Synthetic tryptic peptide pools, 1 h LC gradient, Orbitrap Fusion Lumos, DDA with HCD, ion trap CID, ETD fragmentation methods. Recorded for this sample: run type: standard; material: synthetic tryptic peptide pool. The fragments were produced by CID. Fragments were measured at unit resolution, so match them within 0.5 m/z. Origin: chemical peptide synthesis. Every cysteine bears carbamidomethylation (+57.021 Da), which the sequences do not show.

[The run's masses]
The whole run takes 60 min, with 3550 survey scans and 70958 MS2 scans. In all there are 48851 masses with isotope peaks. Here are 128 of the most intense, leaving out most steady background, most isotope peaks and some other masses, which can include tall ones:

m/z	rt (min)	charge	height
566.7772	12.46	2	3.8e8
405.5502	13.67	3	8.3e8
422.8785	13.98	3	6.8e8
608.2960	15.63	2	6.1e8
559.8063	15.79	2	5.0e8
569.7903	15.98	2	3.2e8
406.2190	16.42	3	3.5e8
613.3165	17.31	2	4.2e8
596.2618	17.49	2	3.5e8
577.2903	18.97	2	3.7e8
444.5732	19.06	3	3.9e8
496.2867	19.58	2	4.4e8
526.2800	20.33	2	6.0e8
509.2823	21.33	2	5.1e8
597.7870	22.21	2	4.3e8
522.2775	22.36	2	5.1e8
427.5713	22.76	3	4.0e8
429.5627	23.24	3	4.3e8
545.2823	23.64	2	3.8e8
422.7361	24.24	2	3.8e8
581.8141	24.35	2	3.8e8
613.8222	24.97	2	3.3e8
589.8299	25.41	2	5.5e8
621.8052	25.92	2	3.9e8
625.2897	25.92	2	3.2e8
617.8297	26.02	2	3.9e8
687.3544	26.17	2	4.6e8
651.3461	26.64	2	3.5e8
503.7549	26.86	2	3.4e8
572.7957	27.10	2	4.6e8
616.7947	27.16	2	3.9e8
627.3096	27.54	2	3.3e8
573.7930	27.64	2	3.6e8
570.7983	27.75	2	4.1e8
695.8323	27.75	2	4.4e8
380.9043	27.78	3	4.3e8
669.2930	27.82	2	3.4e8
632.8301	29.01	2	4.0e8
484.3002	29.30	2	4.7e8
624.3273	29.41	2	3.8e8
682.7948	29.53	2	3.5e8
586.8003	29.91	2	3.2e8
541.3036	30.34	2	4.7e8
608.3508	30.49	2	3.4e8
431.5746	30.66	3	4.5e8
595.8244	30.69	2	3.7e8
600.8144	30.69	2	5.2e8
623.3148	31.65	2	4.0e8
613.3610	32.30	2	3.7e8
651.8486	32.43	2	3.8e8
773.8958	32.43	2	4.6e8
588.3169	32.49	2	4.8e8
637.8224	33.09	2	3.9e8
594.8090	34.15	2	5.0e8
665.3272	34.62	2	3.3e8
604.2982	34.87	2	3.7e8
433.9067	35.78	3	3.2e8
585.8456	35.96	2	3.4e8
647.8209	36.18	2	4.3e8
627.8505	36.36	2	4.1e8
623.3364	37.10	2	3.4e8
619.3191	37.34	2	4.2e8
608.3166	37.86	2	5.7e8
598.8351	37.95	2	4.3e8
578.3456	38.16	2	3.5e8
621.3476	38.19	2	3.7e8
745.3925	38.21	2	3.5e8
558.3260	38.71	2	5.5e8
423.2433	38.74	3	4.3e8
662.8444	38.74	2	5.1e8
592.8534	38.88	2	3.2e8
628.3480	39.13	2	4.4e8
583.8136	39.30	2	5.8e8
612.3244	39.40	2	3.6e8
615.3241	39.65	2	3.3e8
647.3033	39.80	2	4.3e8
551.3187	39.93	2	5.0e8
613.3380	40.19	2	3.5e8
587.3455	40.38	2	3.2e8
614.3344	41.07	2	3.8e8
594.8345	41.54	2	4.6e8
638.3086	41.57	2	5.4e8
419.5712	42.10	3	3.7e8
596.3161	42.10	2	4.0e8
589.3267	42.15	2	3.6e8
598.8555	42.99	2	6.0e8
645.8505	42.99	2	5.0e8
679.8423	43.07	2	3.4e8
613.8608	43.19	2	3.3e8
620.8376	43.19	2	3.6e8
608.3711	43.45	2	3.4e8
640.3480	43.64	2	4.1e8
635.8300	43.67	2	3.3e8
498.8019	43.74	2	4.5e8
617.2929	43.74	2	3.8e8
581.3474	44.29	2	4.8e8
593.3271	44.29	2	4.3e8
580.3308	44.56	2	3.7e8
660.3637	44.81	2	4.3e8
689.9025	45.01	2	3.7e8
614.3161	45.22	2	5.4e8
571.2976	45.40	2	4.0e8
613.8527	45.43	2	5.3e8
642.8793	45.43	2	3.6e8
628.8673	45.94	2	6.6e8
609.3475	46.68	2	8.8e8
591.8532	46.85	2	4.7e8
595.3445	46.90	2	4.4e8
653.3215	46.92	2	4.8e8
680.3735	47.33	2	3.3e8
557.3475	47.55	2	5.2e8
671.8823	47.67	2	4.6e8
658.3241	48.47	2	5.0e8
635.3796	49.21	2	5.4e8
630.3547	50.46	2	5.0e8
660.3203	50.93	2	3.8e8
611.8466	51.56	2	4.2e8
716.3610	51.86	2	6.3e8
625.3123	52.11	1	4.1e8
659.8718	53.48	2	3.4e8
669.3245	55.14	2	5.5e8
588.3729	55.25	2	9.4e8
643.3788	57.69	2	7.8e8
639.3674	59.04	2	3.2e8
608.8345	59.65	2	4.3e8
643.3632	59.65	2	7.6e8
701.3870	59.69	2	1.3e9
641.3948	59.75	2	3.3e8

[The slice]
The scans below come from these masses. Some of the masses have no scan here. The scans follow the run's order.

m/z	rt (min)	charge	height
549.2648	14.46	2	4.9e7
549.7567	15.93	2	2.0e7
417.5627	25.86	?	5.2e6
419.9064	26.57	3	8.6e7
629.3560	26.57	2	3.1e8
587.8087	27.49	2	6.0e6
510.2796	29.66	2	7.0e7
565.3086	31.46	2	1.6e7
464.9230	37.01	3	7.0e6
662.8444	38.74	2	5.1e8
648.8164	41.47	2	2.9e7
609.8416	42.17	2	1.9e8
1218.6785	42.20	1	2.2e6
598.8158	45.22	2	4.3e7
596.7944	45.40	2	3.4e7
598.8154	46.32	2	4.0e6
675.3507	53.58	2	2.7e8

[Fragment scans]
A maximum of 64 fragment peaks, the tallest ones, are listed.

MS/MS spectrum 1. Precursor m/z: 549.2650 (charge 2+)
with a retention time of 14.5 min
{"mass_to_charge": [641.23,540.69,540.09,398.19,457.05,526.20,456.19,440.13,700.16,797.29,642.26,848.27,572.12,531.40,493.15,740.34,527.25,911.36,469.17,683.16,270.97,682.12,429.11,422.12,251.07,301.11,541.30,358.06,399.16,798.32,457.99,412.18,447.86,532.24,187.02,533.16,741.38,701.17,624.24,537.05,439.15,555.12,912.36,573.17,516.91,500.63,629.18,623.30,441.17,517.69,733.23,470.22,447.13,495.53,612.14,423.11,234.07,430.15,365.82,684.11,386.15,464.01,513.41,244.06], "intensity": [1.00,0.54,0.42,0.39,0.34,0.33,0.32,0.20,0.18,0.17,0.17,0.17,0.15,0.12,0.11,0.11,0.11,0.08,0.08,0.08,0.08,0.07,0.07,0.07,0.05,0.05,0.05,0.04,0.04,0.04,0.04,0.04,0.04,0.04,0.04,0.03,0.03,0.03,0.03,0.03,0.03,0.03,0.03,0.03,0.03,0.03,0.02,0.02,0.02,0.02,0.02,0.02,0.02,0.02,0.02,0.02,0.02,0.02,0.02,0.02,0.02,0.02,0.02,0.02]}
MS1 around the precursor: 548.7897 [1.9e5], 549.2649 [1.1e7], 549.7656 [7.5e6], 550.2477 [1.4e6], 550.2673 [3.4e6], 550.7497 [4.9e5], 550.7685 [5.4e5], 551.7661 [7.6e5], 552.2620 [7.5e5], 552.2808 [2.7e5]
Likeliest peptide: GENGVDGAPGPK
Match probability: 99%
What each peak is:
- 187.02: b2
- 244.06: y2
- 358.06: b4
- 398.19: y4
- 429.11: a5
- 439.15: b5-H2O
- 440.13: b5-NH3
- 441.17: b5-NH3 M+1
- 456.19: y10++
- 457.05: b5
- 457.99: b5 M+1
- 469.17: y5
- 470.22: y5 M+1
- 526.20: y6
- 527.25: y6 M+1
- 540.09: p-H2O++
- 555.12: b6-NH3
- 572.12: b6
- 573.17: b6 M+1
- 612.14: b7-NH3
- 623.30: y7-H2O
- 624.24: y7-NH3
- 629.18: b7
- 641.23: y7
- 642.26: y7 M+1
- 682.12: b8-H2O
- 683.16: b8-NH3
- 684.11: b8-NH3 M+1
- 700.16: b8
- 701.17: b8 M+1
- 740.34: y8
- 741.38: y8 M+1
- 797.29: y9 or b9
- 911.36: y10
- 912.36: y10 M+1

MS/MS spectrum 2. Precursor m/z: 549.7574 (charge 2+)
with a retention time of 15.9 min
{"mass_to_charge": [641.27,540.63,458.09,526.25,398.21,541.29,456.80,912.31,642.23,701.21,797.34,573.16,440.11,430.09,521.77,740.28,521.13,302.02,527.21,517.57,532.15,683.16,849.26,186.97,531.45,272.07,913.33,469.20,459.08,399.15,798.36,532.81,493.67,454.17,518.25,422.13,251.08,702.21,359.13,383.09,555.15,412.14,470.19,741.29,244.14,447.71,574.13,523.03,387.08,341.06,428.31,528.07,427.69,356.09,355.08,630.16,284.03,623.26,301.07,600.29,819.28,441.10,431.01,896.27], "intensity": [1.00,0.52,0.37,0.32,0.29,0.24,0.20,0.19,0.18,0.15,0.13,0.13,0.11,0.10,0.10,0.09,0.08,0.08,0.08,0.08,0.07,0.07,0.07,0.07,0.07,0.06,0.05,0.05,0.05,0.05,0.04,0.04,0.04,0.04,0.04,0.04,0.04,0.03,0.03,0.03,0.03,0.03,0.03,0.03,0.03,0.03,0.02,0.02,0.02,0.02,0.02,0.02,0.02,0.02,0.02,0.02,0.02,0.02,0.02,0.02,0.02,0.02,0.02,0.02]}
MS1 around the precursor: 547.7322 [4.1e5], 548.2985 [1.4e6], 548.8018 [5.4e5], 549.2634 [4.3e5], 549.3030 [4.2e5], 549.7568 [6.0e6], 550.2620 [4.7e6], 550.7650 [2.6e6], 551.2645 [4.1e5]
Against scan 1, this peptide measures about 0.98 Da heavier. The peaks in common include that scan's b2, y2, y4, y5, y6, y7 and y8.
Likeliest peptide: GEN[Deamidated]GVDGAPGPK
Match probability: 99%
What each peak is:
- 186.97: b2
- 244.14: y2
- 302.02: b3
- 341.06: b4-H2O
- 359.13: b4
- 398.21: y4
- 430.09: a5
- 440.11: b5-H2O
- 456.80: y10++
- 458.09: b5
- 459.08: b5 M+1
- 469.20: y5
- 521.13: y11++
- 526.25: y6
- 527.21: y6 M+1
- 540.63: p-H2O++
- 555.15: b6-H2O
- 573.16: b6
- 574.13: b6 M+1
- 623.26: y7-H2O
- 630.16: b7
- 641.27: y7
- 642.23: y7 M+1
- 683.16: b8-H2O
- 701.21: b8
- 702.21: b8 M+1
- 740.28: y8
- 741.29: y8 M+1
- 797.34: y9
- 912.31: y10
- 913.33: y10 M+1

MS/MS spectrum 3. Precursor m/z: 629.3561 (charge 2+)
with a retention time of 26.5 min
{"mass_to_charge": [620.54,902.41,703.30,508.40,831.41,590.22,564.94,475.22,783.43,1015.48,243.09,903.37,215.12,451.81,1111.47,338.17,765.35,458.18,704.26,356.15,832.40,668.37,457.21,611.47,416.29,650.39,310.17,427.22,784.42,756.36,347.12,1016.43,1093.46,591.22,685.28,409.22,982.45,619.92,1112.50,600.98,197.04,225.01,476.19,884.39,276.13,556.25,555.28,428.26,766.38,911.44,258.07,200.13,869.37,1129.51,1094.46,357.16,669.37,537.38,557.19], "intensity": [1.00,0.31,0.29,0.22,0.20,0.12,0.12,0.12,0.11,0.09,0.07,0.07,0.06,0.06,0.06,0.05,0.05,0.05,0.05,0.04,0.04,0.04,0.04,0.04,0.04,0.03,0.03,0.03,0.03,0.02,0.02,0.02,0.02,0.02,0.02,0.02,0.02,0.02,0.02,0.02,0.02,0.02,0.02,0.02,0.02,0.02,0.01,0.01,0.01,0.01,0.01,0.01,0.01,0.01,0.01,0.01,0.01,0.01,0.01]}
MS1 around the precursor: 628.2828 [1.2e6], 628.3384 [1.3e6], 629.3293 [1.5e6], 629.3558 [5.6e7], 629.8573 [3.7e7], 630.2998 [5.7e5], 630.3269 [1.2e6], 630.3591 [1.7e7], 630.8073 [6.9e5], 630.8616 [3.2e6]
Likeliest peptide: ELIAKLDQAEK
Match probability: 99%
What each peak is:
- 215.12: a2
- 243.09: b2
- 276.13: y2
- 338.17: b3-H2O
- 347.12: y3
- 356.15: b3
- 357.16: b3 M+1
- 409.22: b4-H2O
- 416.29: y7++
- 427.22: b4
- 451.81: y8++
- 457.21: y4-H2O
- 458.18: y4-NH3
- 475.22: y4
- 476.19: y4 M+1
- 508.40: y9++
- 555.28: b5
- 564.94: y10++
- 590.22: y5
- 591.22: y5 M+1
- 620.54: p-H2O++
- 650.39: b6-H2O
- 668.37: b6
- 669.37: b6 M+1
- 685.28: y6-H2O
- 703.30: y6
- 704.26: y6 M+1
- 765.35: b7-H2O
- 783.43: b7
- 784.42: b7 M+1
- 831.41: y7
- 832.40: y7 M+1
- 902.41: y8
- 903.37: y8 M+1
- 911.44: b8
- 982.45: b9
- 1015.48: y9
- 1016.43: y9 M+1
- 1093.46: b10-H2O
- 1111.47: b10
- 1112.50: b10 M+1

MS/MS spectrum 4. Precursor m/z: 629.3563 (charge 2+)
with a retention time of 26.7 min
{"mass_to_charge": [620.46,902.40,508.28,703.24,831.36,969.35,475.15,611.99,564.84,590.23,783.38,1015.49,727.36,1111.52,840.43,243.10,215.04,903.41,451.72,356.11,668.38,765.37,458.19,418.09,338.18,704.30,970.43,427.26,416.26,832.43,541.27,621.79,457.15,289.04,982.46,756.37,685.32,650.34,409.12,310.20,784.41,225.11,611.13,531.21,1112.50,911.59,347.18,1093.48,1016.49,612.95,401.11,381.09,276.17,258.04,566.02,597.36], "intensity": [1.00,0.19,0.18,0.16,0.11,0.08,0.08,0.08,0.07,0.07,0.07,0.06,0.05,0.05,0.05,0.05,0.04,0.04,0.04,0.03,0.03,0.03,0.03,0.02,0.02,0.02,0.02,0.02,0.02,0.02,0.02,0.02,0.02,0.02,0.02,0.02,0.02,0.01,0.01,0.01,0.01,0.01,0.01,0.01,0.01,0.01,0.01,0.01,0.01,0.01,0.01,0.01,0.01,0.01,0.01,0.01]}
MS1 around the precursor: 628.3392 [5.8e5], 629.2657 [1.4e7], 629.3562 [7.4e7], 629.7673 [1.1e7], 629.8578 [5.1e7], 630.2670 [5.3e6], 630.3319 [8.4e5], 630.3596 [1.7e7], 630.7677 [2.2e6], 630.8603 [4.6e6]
The same precursor as scan 3 and at about the same time. Recurring here: scan 3's y6, y7, y7++, y8, y8++, y9, y9++ and y10++.
Likeliest peptide: ELIAKLDQAEK
Match probability: 99%
What each peak is:
- 215.04: a2
- 243.10: b2
- 338.18: b3-H2O
- 356.11: b3
- 416.26: y7++
- 427.26: b4
- 451.72: y8++
- 458.19: y4-NH3
- 475.15: y4
- 508.28: y9++
- 564.84: y10++
- 590.23: y5
- 620.46: p-H2O++
- 668.38: b6
- 703.24: y6
- 704.30: y6 M+1
- 765.37: b7-H2O
- 783.38: b7
- 784.41: b7 M+1
- 831.36: y7
- 832.43: y7 M+1
- 902.40: y8
- 903.41: y8 M+1
- 1015.49: y9
- 1016.49: y9 M+1

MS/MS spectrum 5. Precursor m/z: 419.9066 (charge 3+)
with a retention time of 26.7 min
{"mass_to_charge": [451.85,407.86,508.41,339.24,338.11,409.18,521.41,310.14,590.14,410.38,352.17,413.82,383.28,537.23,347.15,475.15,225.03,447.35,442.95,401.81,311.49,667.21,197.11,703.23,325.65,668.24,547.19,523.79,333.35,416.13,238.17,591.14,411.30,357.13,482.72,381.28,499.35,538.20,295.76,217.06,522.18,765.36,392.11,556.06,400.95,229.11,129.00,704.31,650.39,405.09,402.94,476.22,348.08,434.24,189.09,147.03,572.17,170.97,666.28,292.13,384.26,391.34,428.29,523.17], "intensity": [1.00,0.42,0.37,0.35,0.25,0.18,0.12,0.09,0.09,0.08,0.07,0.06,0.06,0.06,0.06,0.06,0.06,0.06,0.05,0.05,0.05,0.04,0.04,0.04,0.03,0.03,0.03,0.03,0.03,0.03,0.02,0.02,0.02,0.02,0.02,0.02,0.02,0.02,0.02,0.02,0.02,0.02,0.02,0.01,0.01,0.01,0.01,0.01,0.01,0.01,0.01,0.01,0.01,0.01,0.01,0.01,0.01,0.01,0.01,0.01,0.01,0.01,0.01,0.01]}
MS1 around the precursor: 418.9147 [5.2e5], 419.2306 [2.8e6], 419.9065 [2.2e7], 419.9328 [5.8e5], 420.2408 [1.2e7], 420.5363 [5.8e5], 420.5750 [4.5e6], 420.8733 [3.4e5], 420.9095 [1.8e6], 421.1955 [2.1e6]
Same neutral mass as scan 4, in a different charge state and at about the same time. Shared peaks include scan 4's y4, y5, y6, y7++, y8++ and y9++.
Likeliest peptide: ELIAKLDQAEK
Match probability: 99%
What each peak is:
- 225.03: b2-H2O
- 338.11: b3-H2O
- 339.24: y9+++
- 347.15: y3
- 352.17: y6++
- 409.18: b4-H2O
- 416.13: y7++
- 451.85: y8++
- 475.15: y4
- 476.22: y4 M+1
- 508.41: y9++
- 537.23: b5-H2O
- 538.20: b5-H2O M+1
- 590.14: y5
- 591.14: y5 M+1
- 703.23: y6
- 704.31: y6 M+1

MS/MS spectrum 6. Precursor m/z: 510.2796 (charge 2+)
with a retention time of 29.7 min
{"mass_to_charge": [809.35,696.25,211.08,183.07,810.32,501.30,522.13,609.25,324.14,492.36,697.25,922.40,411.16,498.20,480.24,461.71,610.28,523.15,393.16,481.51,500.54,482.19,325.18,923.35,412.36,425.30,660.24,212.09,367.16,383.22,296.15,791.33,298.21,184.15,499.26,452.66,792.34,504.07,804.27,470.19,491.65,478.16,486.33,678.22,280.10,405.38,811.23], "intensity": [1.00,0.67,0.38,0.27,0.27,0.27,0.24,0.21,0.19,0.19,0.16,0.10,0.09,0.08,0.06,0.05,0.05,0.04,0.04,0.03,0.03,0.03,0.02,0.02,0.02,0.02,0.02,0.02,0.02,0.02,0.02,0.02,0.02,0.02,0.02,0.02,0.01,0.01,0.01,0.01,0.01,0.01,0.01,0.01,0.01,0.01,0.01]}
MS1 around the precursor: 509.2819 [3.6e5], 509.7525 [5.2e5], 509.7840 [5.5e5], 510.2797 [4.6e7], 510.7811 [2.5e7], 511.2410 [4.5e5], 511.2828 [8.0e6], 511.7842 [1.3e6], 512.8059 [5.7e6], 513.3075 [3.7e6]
Likeliest peptide: PLLSSPYSR
Match probability: 99%
What each peak is:
- 183.07: a2
- 211.08: b2
- 324.14: b3
- 383.22: a4
- 393.16: b4-H2O
- 411.16: b4
- 425.30: y3
- 461.71: y8++
- 480.24: b5-H2O
- 498.20: b5
- 499.26: b5 M+1
- 501.30: p-H2O++
- 522.13: y4
- 523.15: y4 M+1
- 609.25: y5
- 610.28: y5 M+1
- 696.25: y6
- 697.25: y6 M+1
- 809.35: y7
- 810.32: y7 M+1
- 922.40: y8
- 923.35: y8 M+1

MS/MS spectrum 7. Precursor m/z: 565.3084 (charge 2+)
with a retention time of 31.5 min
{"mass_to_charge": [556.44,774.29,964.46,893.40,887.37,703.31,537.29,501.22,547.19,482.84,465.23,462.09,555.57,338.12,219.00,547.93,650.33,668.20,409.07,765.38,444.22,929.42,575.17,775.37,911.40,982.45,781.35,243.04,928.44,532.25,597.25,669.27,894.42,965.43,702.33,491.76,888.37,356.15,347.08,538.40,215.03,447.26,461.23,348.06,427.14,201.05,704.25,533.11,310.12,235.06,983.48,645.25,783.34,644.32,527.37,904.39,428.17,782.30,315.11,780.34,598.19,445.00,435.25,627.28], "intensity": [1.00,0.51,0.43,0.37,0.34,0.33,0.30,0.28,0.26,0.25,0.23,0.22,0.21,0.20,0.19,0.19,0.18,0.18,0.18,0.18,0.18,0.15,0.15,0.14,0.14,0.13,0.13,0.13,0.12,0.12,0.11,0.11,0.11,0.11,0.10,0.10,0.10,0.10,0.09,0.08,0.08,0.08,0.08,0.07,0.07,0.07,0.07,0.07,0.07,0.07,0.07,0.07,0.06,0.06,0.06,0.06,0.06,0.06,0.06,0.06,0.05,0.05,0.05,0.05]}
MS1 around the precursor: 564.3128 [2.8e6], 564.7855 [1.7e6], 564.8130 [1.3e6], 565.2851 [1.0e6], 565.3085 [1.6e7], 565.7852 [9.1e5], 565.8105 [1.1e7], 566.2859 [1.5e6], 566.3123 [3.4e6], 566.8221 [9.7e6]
Relative to scan 3, this peptide measures about 128.10 Da lighter. Shared peaks include scan 3's b2, b3, b4, b6, b7, b8 and b9. Moved by the same mass: scan 3's y3 to 219.00 (y2 here), y4 to 347.08 (y3 here), y5 to 462.09 (y4 here), y6 to 575.17 (y5 here), y7 to 703.31 (y6 here).
Likeliest peptide: ELIAKLDQAE
Match probability: 99%
What each peak is:
- 201.05: y2-H2O
- 215.03: a2
- 219.00: y2
- 243.04: b2
- 338.12: b3-H2O
- 347.08: y3
- 356.15: b3
- 409.07: b4-H2O
- 427.14: b4
- 462.09: y4
- 491.76: b9++ or y9-H2O++
- 537.29: b5-H2O
- 538.40: b5-H2O M+1
- 556.44: p-H2O++
- 575.17: y5
- 650.33: b6-H2O
- 668.20: b6
- 703.31: y6
- 704.25: y6 M+1
- 765.38: b7-H2O
- 774.29: y7
- 775.37: y7 M+1
- 783.34: b7
- 887.37: y8
- 888.37: y8 M+1
- 893.40: b8-H2O
- 911.40: b8
- 964.46: b9-H2O
- 982.45: b9

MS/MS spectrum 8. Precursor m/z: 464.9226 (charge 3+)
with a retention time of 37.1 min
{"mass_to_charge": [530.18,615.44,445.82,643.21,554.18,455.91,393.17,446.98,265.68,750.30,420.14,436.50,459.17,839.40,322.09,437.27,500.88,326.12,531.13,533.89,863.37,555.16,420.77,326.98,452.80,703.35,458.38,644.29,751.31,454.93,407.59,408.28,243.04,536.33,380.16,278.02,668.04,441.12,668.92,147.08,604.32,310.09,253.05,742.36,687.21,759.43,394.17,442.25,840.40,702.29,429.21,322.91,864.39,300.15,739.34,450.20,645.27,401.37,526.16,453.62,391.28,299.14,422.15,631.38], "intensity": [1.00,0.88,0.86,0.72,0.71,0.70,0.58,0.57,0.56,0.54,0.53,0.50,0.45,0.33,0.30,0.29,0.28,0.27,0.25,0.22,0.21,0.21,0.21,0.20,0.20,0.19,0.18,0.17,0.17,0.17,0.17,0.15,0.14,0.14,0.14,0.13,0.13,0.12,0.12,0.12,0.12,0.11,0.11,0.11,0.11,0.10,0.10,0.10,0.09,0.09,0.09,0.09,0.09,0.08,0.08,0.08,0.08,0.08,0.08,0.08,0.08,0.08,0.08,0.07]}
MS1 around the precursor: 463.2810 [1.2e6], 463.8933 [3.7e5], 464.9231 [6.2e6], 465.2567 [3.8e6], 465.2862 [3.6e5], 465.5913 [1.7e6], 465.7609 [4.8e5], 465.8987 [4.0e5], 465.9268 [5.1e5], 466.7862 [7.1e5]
Likeliest peptide: [Delta:H(2)C(2)]-HYNIPVIHAFR
Match probability: 85%
What each peak is:
- 265.68: y4++
- 299.14: a2
- 322.09: y2
- 326.12: b5++
- 393.17: y3
- 394.17: y3 M+1
- 420.14: y7++
- 441.12: b3
- 459.17: p-H2O+++
- 500.88: b8++
- 526.16: a4
- 530.18: y4
- 531.13: y4 M+1
- 533.89: y9++
- 536.33: b9++
- 554.18: b4
- 555.16: b4 M+1
- 615.44: y10++
- 643.21: y5
- 644.29: y5 M+1
- 742.36: y6
- 750.30: b6
- 751.31: b6 M+1
- 839.40: y7
- 840.40: y7 M+1
- 863.37: b7
- 864.39: b7 M+1

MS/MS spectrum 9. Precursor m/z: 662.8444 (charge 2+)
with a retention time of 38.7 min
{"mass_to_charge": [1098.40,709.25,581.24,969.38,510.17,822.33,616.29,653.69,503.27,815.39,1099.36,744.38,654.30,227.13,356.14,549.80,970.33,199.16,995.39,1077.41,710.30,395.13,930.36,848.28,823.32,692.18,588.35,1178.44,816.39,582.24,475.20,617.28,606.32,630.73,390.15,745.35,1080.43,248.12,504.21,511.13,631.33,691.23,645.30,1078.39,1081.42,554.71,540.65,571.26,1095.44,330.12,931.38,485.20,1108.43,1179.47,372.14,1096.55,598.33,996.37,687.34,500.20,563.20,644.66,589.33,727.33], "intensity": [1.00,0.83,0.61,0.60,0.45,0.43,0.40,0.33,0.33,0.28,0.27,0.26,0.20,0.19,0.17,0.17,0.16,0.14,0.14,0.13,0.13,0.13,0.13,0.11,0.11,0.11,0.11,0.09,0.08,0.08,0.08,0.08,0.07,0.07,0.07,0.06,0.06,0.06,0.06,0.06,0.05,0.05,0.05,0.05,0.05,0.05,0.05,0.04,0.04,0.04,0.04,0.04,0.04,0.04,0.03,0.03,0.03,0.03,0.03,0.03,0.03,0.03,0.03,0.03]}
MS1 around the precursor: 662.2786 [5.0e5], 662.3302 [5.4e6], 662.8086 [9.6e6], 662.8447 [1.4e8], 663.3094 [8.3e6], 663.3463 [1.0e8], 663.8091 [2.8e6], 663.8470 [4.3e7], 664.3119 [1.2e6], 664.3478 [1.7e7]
Likeliest peptide: IIEFLQADM[Oxidation]TK
Match probability: 99%
What each peak is:
- 199.16: a2
- 227.13: b2
- 248.12: y2
- 356.14: b3
- 395.13: y3
- 475.20: a4
- 503.27: b4
- 504.21: b4 M+1
- 510.17: y4
- 511.13: y4 M+1
- 549.80: y9++
- 563.20: y5-H2O
- 581.24: y5
- 582.24: y5 M+1
- 588.35: a5
- 598.33: b5-H2O
- 606.32: y10++
- 616.29: b5
- 617.28: b5 M+1
- 653.69: p-H2O++
- 691.23: y6-H2O
- 692.18: y6-NH3
- 709.25: y6
- 710.30: y6 M+1
- 727.33: b6-NH3
- 744.38: b6
- 745.35: b6 M+1
- 815.39: b7
- 816.39: b7 M+1
- 822.33: y7
- 823.32: y7 M+1
- 930.36: b8
- 931.38: b8 M+1
- 969.38: y8
- 970.33: y8 M+1
- 1077.41: b9
- 1078.39: b9 M+1
- 1080.43: y9-H2O
- 1098.40: y9
- 1099.36: y9 M+1
- 1178.44: b10
- 1179.47: b10 M+1

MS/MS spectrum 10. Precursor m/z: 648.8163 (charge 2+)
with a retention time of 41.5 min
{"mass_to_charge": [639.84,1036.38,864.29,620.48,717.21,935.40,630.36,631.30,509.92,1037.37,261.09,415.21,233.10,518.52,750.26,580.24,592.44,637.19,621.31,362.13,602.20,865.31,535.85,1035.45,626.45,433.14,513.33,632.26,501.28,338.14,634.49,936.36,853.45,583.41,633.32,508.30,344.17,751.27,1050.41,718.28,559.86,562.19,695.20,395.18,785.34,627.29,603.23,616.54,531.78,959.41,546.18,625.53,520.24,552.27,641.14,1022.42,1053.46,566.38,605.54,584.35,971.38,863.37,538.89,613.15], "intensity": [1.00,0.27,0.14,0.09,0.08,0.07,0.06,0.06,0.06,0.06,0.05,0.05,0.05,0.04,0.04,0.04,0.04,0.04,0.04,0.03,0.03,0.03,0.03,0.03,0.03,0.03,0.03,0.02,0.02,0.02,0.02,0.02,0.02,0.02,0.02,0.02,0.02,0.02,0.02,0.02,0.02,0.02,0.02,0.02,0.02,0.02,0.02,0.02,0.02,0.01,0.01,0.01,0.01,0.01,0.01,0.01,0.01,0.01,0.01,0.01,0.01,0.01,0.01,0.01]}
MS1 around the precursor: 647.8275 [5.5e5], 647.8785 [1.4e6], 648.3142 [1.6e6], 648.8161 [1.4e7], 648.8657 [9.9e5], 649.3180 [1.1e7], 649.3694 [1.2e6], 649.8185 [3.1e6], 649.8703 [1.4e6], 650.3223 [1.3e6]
Likeliest peptide: IFTAFDTYYR
Match probability: 99%
What each peak is:
- 233.10: a2
- 261.09: b2
- 338.14: y2
- 362.13: b3
- 415.21: b4-H2O
- 433.14: b4
- 501.28: y3
- 580.24: b5
- 592.44: y9++
- 602.20: y4
- 603.23: y4 M+1
- 639.84: p-H2O++
- 717.21: y5
- 718.28: y5 M+1
- 864.29: y6
- 865.31: y6 M+1
- 935.40: y7
- 936.36: y7 M+1
- 1036.38: y8
- 1037.37: y8 M+1

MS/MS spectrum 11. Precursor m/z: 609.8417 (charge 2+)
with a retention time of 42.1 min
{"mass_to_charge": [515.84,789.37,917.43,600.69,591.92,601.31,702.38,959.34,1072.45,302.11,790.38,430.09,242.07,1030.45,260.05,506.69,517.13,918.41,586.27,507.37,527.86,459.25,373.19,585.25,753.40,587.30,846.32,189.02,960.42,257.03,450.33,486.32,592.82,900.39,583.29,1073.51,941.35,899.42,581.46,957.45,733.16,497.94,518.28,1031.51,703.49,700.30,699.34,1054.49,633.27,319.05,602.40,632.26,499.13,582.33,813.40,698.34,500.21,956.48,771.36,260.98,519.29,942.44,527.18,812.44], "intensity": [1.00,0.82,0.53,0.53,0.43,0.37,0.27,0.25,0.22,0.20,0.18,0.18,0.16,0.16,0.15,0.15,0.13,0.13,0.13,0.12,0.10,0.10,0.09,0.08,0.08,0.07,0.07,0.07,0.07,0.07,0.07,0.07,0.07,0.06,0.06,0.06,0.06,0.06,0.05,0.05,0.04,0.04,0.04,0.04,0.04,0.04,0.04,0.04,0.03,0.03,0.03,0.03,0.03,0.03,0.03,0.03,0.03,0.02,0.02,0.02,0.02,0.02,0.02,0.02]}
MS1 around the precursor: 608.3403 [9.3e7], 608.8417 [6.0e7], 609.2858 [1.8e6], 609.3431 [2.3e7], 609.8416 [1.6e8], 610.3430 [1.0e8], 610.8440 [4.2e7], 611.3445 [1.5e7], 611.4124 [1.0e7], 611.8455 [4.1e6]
Likeliest peptide: GMLQSTDLILK
Match probability: 99%
What each peak is:
- 189.02: b2
- 242.07: y2-H2O
- 260.05: y2
- 302.11: b3
- 373.19: y3
- 430.09: b4
- 459.25: y8++
- 486.32: y4
- 506.69: y9-H2O++
- 515.84: y9++
- 517.13: b5
- 518.28: b5 M+1
- 583.29: y5-H2O
- 600.69: p-H2O++
- 601.31: y5
- 602.40: y5 M+1
- 702.38: y6
- 703.49: y6 M+1
- 733.16: b7
- 771.36: y7-H2O
- 789.37: y7
- 790.38: y7 M+1
- 846.32: b8
- 899.42: y8-H2O
- 900.39: y8-NH3
- 917.43: y8
- 918.41: y8 M+1
- 941.35: b9-H2O
- 959.34: b9
- 960.42: b9 M+1
- 1030.45: y9
- 1031.51: y9 M+1
- 1054.49: b10-H2O
- 1072.45: b10
- 1073.51: b10 M+1

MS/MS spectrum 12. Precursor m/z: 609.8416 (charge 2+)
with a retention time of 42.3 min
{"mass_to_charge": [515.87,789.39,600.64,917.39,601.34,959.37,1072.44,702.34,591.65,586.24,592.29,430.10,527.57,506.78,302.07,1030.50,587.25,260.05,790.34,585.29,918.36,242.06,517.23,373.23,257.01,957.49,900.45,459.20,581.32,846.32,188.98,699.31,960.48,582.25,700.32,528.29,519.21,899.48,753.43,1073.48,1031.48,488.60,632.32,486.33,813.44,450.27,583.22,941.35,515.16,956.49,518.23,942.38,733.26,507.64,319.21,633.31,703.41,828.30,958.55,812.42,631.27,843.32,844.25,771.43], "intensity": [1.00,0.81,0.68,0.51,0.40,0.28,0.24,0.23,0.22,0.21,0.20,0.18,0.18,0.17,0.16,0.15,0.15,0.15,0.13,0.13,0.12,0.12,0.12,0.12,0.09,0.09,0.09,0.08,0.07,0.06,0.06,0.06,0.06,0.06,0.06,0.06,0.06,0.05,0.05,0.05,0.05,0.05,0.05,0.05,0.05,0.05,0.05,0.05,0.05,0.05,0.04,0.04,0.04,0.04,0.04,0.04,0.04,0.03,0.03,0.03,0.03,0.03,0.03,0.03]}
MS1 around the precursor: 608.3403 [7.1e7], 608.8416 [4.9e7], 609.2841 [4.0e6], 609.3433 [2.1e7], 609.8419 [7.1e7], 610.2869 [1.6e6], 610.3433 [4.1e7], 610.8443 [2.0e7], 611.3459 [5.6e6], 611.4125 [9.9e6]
The same precursor as scan 11 and at about the same time. Shared peaks include scan 11's y4, y5, y6, y7, y8, y8++, y9 and y9++.
Likeliest peptide: GMLQSTDLILK
Match probability: 99%
What each peak is:
- 188.98: b2
- 242.06: y2-H2O
- 260.05: y2
- 302.07: b3
- 373.23: y3
- 430.10: b4
- 459.20: y8++
- 486.33: y4
- 506.78: y9-H2O++
- 515.87: y9++
- 517.23: b5
- 518.23: b5 M+1
- 581.32: y10++
- 600.64: p-H2O++
- 601.34: y5
- 702.34: y6
- 703.41: y6 M+1
- 733.26: b7
- 771.43: y7-H2O
- 789.39: y7
- 790.34: y7 M+1
- 828.30: b8-H2O
- 846.32: b8
- 899.48: y8-H2O
- 900.45: y8-NH3
- 917.39: y8
- 918.36: y8 M+1
- 941.35: b9-H2O
- 959.37: b9
- 960.48: b9 M+1
- 1030.50: y9
- 1031.48: y9 M+1
- 1072.44: b10
- 1073.48: b10 M+1

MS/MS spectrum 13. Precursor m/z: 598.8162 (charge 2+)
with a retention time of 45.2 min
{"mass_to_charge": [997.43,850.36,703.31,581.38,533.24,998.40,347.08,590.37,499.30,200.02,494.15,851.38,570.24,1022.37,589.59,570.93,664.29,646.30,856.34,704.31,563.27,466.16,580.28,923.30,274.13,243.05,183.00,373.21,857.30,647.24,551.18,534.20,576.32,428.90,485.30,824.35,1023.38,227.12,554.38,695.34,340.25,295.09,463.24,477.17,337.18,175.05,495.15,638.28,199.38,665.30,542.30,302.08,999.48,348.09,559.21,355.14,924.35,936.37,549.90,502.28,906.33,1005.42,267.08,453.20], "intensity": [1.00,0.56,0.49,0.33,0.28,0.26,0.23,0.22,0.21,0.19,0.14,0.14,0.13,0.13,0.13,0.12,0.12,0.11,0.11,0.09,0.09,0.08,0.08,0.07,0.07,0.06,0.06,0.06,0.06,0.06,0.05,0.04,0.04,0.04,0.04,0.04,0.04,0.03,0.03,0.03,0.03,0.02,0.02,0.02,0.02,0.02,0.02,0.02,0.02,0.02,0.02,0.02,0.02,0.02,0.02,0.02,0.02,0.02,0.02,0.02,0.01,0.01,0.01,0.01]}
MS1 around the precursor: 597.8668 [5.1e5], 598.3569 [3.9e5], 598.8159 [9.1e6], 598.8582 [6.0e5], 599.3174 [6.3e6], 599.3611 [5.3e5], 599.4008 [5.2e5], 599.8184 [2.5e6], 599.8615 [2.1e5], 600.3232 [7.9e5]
Likeliest peptide: AQFFGLCVVR
Match probability: 99%
What each peak is:
- 175.05: y1
- 183.00: b2-NH3
- 200.02: b2
- 274.13: y2
- 347.08: b3
- 355.14: y3-H2O
- 373.21: y3
- 466.16: a4
- 477.17: b4-NH3
- 494.15: b4
- 495.15: b4 M+1
- 499.30: y8++
- 533.24: y4
- 551.18: b5
- 563.27: y9++
- 589.59: p-H2O++
- 646.30: y5
- 664.29: b6
- 665.30: b6 M+1
- 703.31: y6
- 704.31: y6 M+1
- 824.35: b7
- 850.36: y7
- 851.38: y7 M+1
- 906.33: b8-NH3
- 923.30: b8
- 924.35: b8 M+1
- 997.43: y8
- 998.40: y8 M+1
- 1005.42: b9-NH3
- 1022.37: b9
- 1023.38: b9 M+1

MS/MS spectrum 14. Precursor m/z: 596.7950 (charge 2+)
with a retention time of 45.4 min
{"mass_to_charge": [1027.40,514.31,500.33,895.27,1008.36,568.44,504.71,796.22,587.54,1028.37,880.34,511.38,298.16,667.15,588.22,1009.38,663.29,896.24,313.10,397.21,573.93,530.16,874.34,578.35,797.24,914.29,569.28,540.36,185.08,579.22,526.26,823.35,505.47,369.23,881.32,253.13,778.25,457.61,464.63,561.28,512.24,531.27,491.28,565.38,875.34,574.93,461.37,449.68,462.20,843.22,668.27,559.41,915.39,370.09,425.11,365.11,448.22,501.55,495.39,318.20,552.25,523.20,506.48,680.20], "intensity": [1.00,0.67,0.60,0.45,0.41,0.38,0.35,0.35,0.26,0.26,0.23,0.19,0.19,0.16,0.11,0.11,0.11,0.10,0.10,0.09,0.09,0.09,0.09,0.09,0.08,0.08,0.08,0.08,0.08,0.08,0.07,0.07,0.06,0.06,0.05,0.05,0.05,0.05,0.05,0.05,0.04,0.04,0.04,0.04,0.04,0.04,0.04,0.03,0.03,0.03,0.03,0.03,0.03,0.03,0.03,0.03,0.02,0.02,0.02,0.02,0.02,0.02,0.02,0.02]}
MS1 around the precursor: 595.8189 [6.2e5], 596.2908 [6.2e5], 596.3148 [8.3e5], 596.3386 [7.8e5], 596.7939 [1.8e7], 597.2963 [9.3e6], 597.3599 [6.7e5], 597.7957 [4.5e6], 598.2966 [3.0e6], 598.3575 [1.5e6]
Likeliest peptide: ALLVEHCGFF
Match probability: 99%
What each peak is:
- 185.08: b2
- 298.16: b3
- 313.10: y2
- 369.23: a4
- 370.09: y3
- 397.21: b4
- 448.22: y7++
- 504.71: y8++
- 514.31: b9++
- 526.26: b5
- 530.16: y4
- 561.28: y9++
- 587.54: p-H2O++
- 663.29: b6
- 667.15: y5
- 668.27: y5 M+1
- 778.25: y6-H2O
- 796.22: y6
- 797.24: y6 M+1
- 823.35: b7
- 880.34: b8
- 881.32: b8 M+1
- 895.27: y7
- 896.24: y7 M+1
- 1008.36: y8
- 1027.40: b9
- 1028.37: b9 M+1

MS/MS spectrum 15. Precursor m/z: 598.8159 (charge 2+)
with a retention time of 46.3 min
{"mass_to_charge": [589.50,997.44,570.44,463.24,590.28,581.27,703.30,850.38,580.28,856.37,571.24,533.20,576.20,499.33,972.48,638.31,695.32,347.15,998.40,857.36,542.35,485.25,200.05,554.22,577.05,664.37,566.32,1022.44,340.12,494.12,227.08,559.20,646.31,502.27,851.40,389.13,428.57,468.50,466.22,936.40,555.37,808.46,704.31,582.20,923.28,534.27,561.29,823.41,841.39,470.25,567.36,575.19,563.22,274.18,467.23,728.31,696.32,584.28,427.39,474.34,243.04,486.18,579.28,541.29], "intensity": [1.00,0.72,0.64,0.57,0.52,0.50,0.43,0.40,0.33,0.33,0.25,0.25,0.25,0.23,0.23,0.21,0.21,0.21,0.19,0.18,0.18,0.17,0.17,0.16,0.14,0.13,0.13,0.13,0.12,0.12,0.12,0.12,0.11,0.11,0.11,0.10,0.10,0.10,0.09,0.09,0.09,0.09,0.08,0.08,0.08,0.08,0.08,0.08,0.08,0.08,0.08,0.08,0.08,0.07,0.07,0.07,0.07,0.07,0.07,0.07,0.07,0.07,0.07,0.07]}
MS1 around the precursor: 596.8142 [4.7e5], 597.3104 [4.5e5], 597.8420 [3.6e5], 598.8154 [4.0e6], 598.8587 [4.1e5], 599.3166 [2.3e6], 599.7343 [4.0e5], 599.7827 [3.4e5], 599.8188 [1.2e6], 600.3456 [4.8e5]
The same precursor as scan 13. Shared peaks include scan 13's y2, y4, y5, y6, y7, y8, y8++ and y9++.
Likeliest peptide: AQFFGLCVVR
Match probability: 99%
What each peak is:
- 200.05: b2
- 274.18: y2
- 347.15: b3
- 466.22: a4
- 494.12: b4
- 499.33: y8++
- 533.20: y4
- 534.27: y4 M+1
- 563.22: y9++
- 589.50: p-H2O++
- 646.31: y5
- 664.37: b6
- 703.30: y6
- 704.31: y6 M+1
- 850.38: y7
- 851.40: y7 M+1
- 923.28: b8
- 997.44: y8
- 998.40: y8 M+1
- 1022.44: b9

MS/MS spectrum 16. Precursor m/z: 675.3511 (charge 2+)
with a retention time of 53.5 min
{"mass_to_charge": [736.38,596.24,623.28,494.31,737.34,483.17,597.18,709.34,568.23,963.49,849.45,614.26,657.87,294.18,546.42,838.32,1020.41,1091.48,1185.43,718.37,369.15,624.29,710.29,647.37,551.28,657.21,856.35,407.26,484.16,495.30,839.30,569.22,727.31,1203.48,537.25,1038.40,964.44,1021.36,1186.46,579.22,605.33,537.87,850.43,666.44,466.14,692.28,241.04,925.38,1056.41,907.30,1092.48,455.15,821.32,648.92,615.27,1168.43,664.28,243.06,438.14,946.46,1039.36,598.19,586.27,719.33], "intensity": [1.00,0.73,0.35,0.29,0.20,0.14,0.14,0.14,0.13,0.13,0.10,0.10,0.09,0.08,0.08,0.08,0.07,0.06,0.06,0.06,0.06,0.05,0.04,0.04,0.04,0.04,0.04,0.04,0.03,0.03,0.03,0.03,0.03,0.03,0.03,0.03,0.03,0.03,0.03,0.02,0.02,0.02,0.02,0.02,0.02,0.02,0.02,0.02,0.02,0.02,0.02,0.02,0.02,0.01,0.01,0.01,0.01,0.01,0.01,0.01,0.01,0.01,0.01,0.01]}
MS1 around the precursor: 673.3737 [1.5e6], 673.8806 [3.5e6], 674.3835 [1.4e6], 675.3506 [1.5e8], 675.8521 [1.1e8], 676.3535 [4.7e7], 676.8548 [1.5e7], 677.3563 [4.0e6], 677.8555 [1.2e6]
Likeliest peptide: EEQNILESLFK
Match probability: 99%
What each peak is:
- 241.04: b2-H2O
- 294.18: y2
- 369.15: b3-H2O
- 407.26: y3
- 483.17: b4-H2O
- 494.31: y4
- 495.30: y4 M+1
- 537.25: y9-H2O++
- 546.42: y9++
- 596.24: b5-H2O
- 605.33: y5-H2O
- 614.26: b5
- 615.27: b5 M+1
- 623.28: y5
- 624.29: y5 M+1
- 666.44: p-H2O++
- 709.34: b6-H2O
- 718.37: y6-H2O
- 727.31: b6
- 736.38: y6
- 737.34: y6 M+1
- 838.32: b7-H2O
- 849.45: y7
- 850.43: y7 M+1
- 856.35: b7
- 925.38: b8-H2O
- 963.49: y8
- 964.44: y8 M+1
- 1038.40: b9-H2O
- 1091.48: y9
- 1092.48: y9 M+1

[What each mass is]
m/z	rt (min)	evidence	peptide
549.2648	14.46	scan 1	GENGVDGAPGPK
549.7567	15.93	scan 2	GEN[Deamidated]GVDGAPGPK
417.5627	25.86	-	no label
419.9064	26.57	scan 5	ELIAKLDQAEK
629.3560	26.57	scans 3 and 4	ELIAKLDQAEK
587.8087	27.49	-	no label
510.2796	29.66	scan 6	PLLSSPYSR
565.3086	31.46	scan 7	ELIAKLDQAE
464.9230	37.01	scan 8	[Delta:H(2)C(2)]-HYNIPVIHAFR
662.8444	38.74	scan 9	IIEFLQADM[Oxidation]TK
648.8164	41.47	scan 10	IFTAFDTYYR
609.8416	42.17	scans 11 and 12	GMLQSTDLILK
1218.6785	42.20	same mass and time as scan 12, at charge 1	GMLQSTDLILK
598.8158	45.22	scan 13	AQFFGLCVVR
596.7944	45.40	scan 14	ALLVEHCGFF
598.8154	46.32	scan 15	AQFFGLCVVR
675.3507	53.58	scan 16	EEQNILESLFK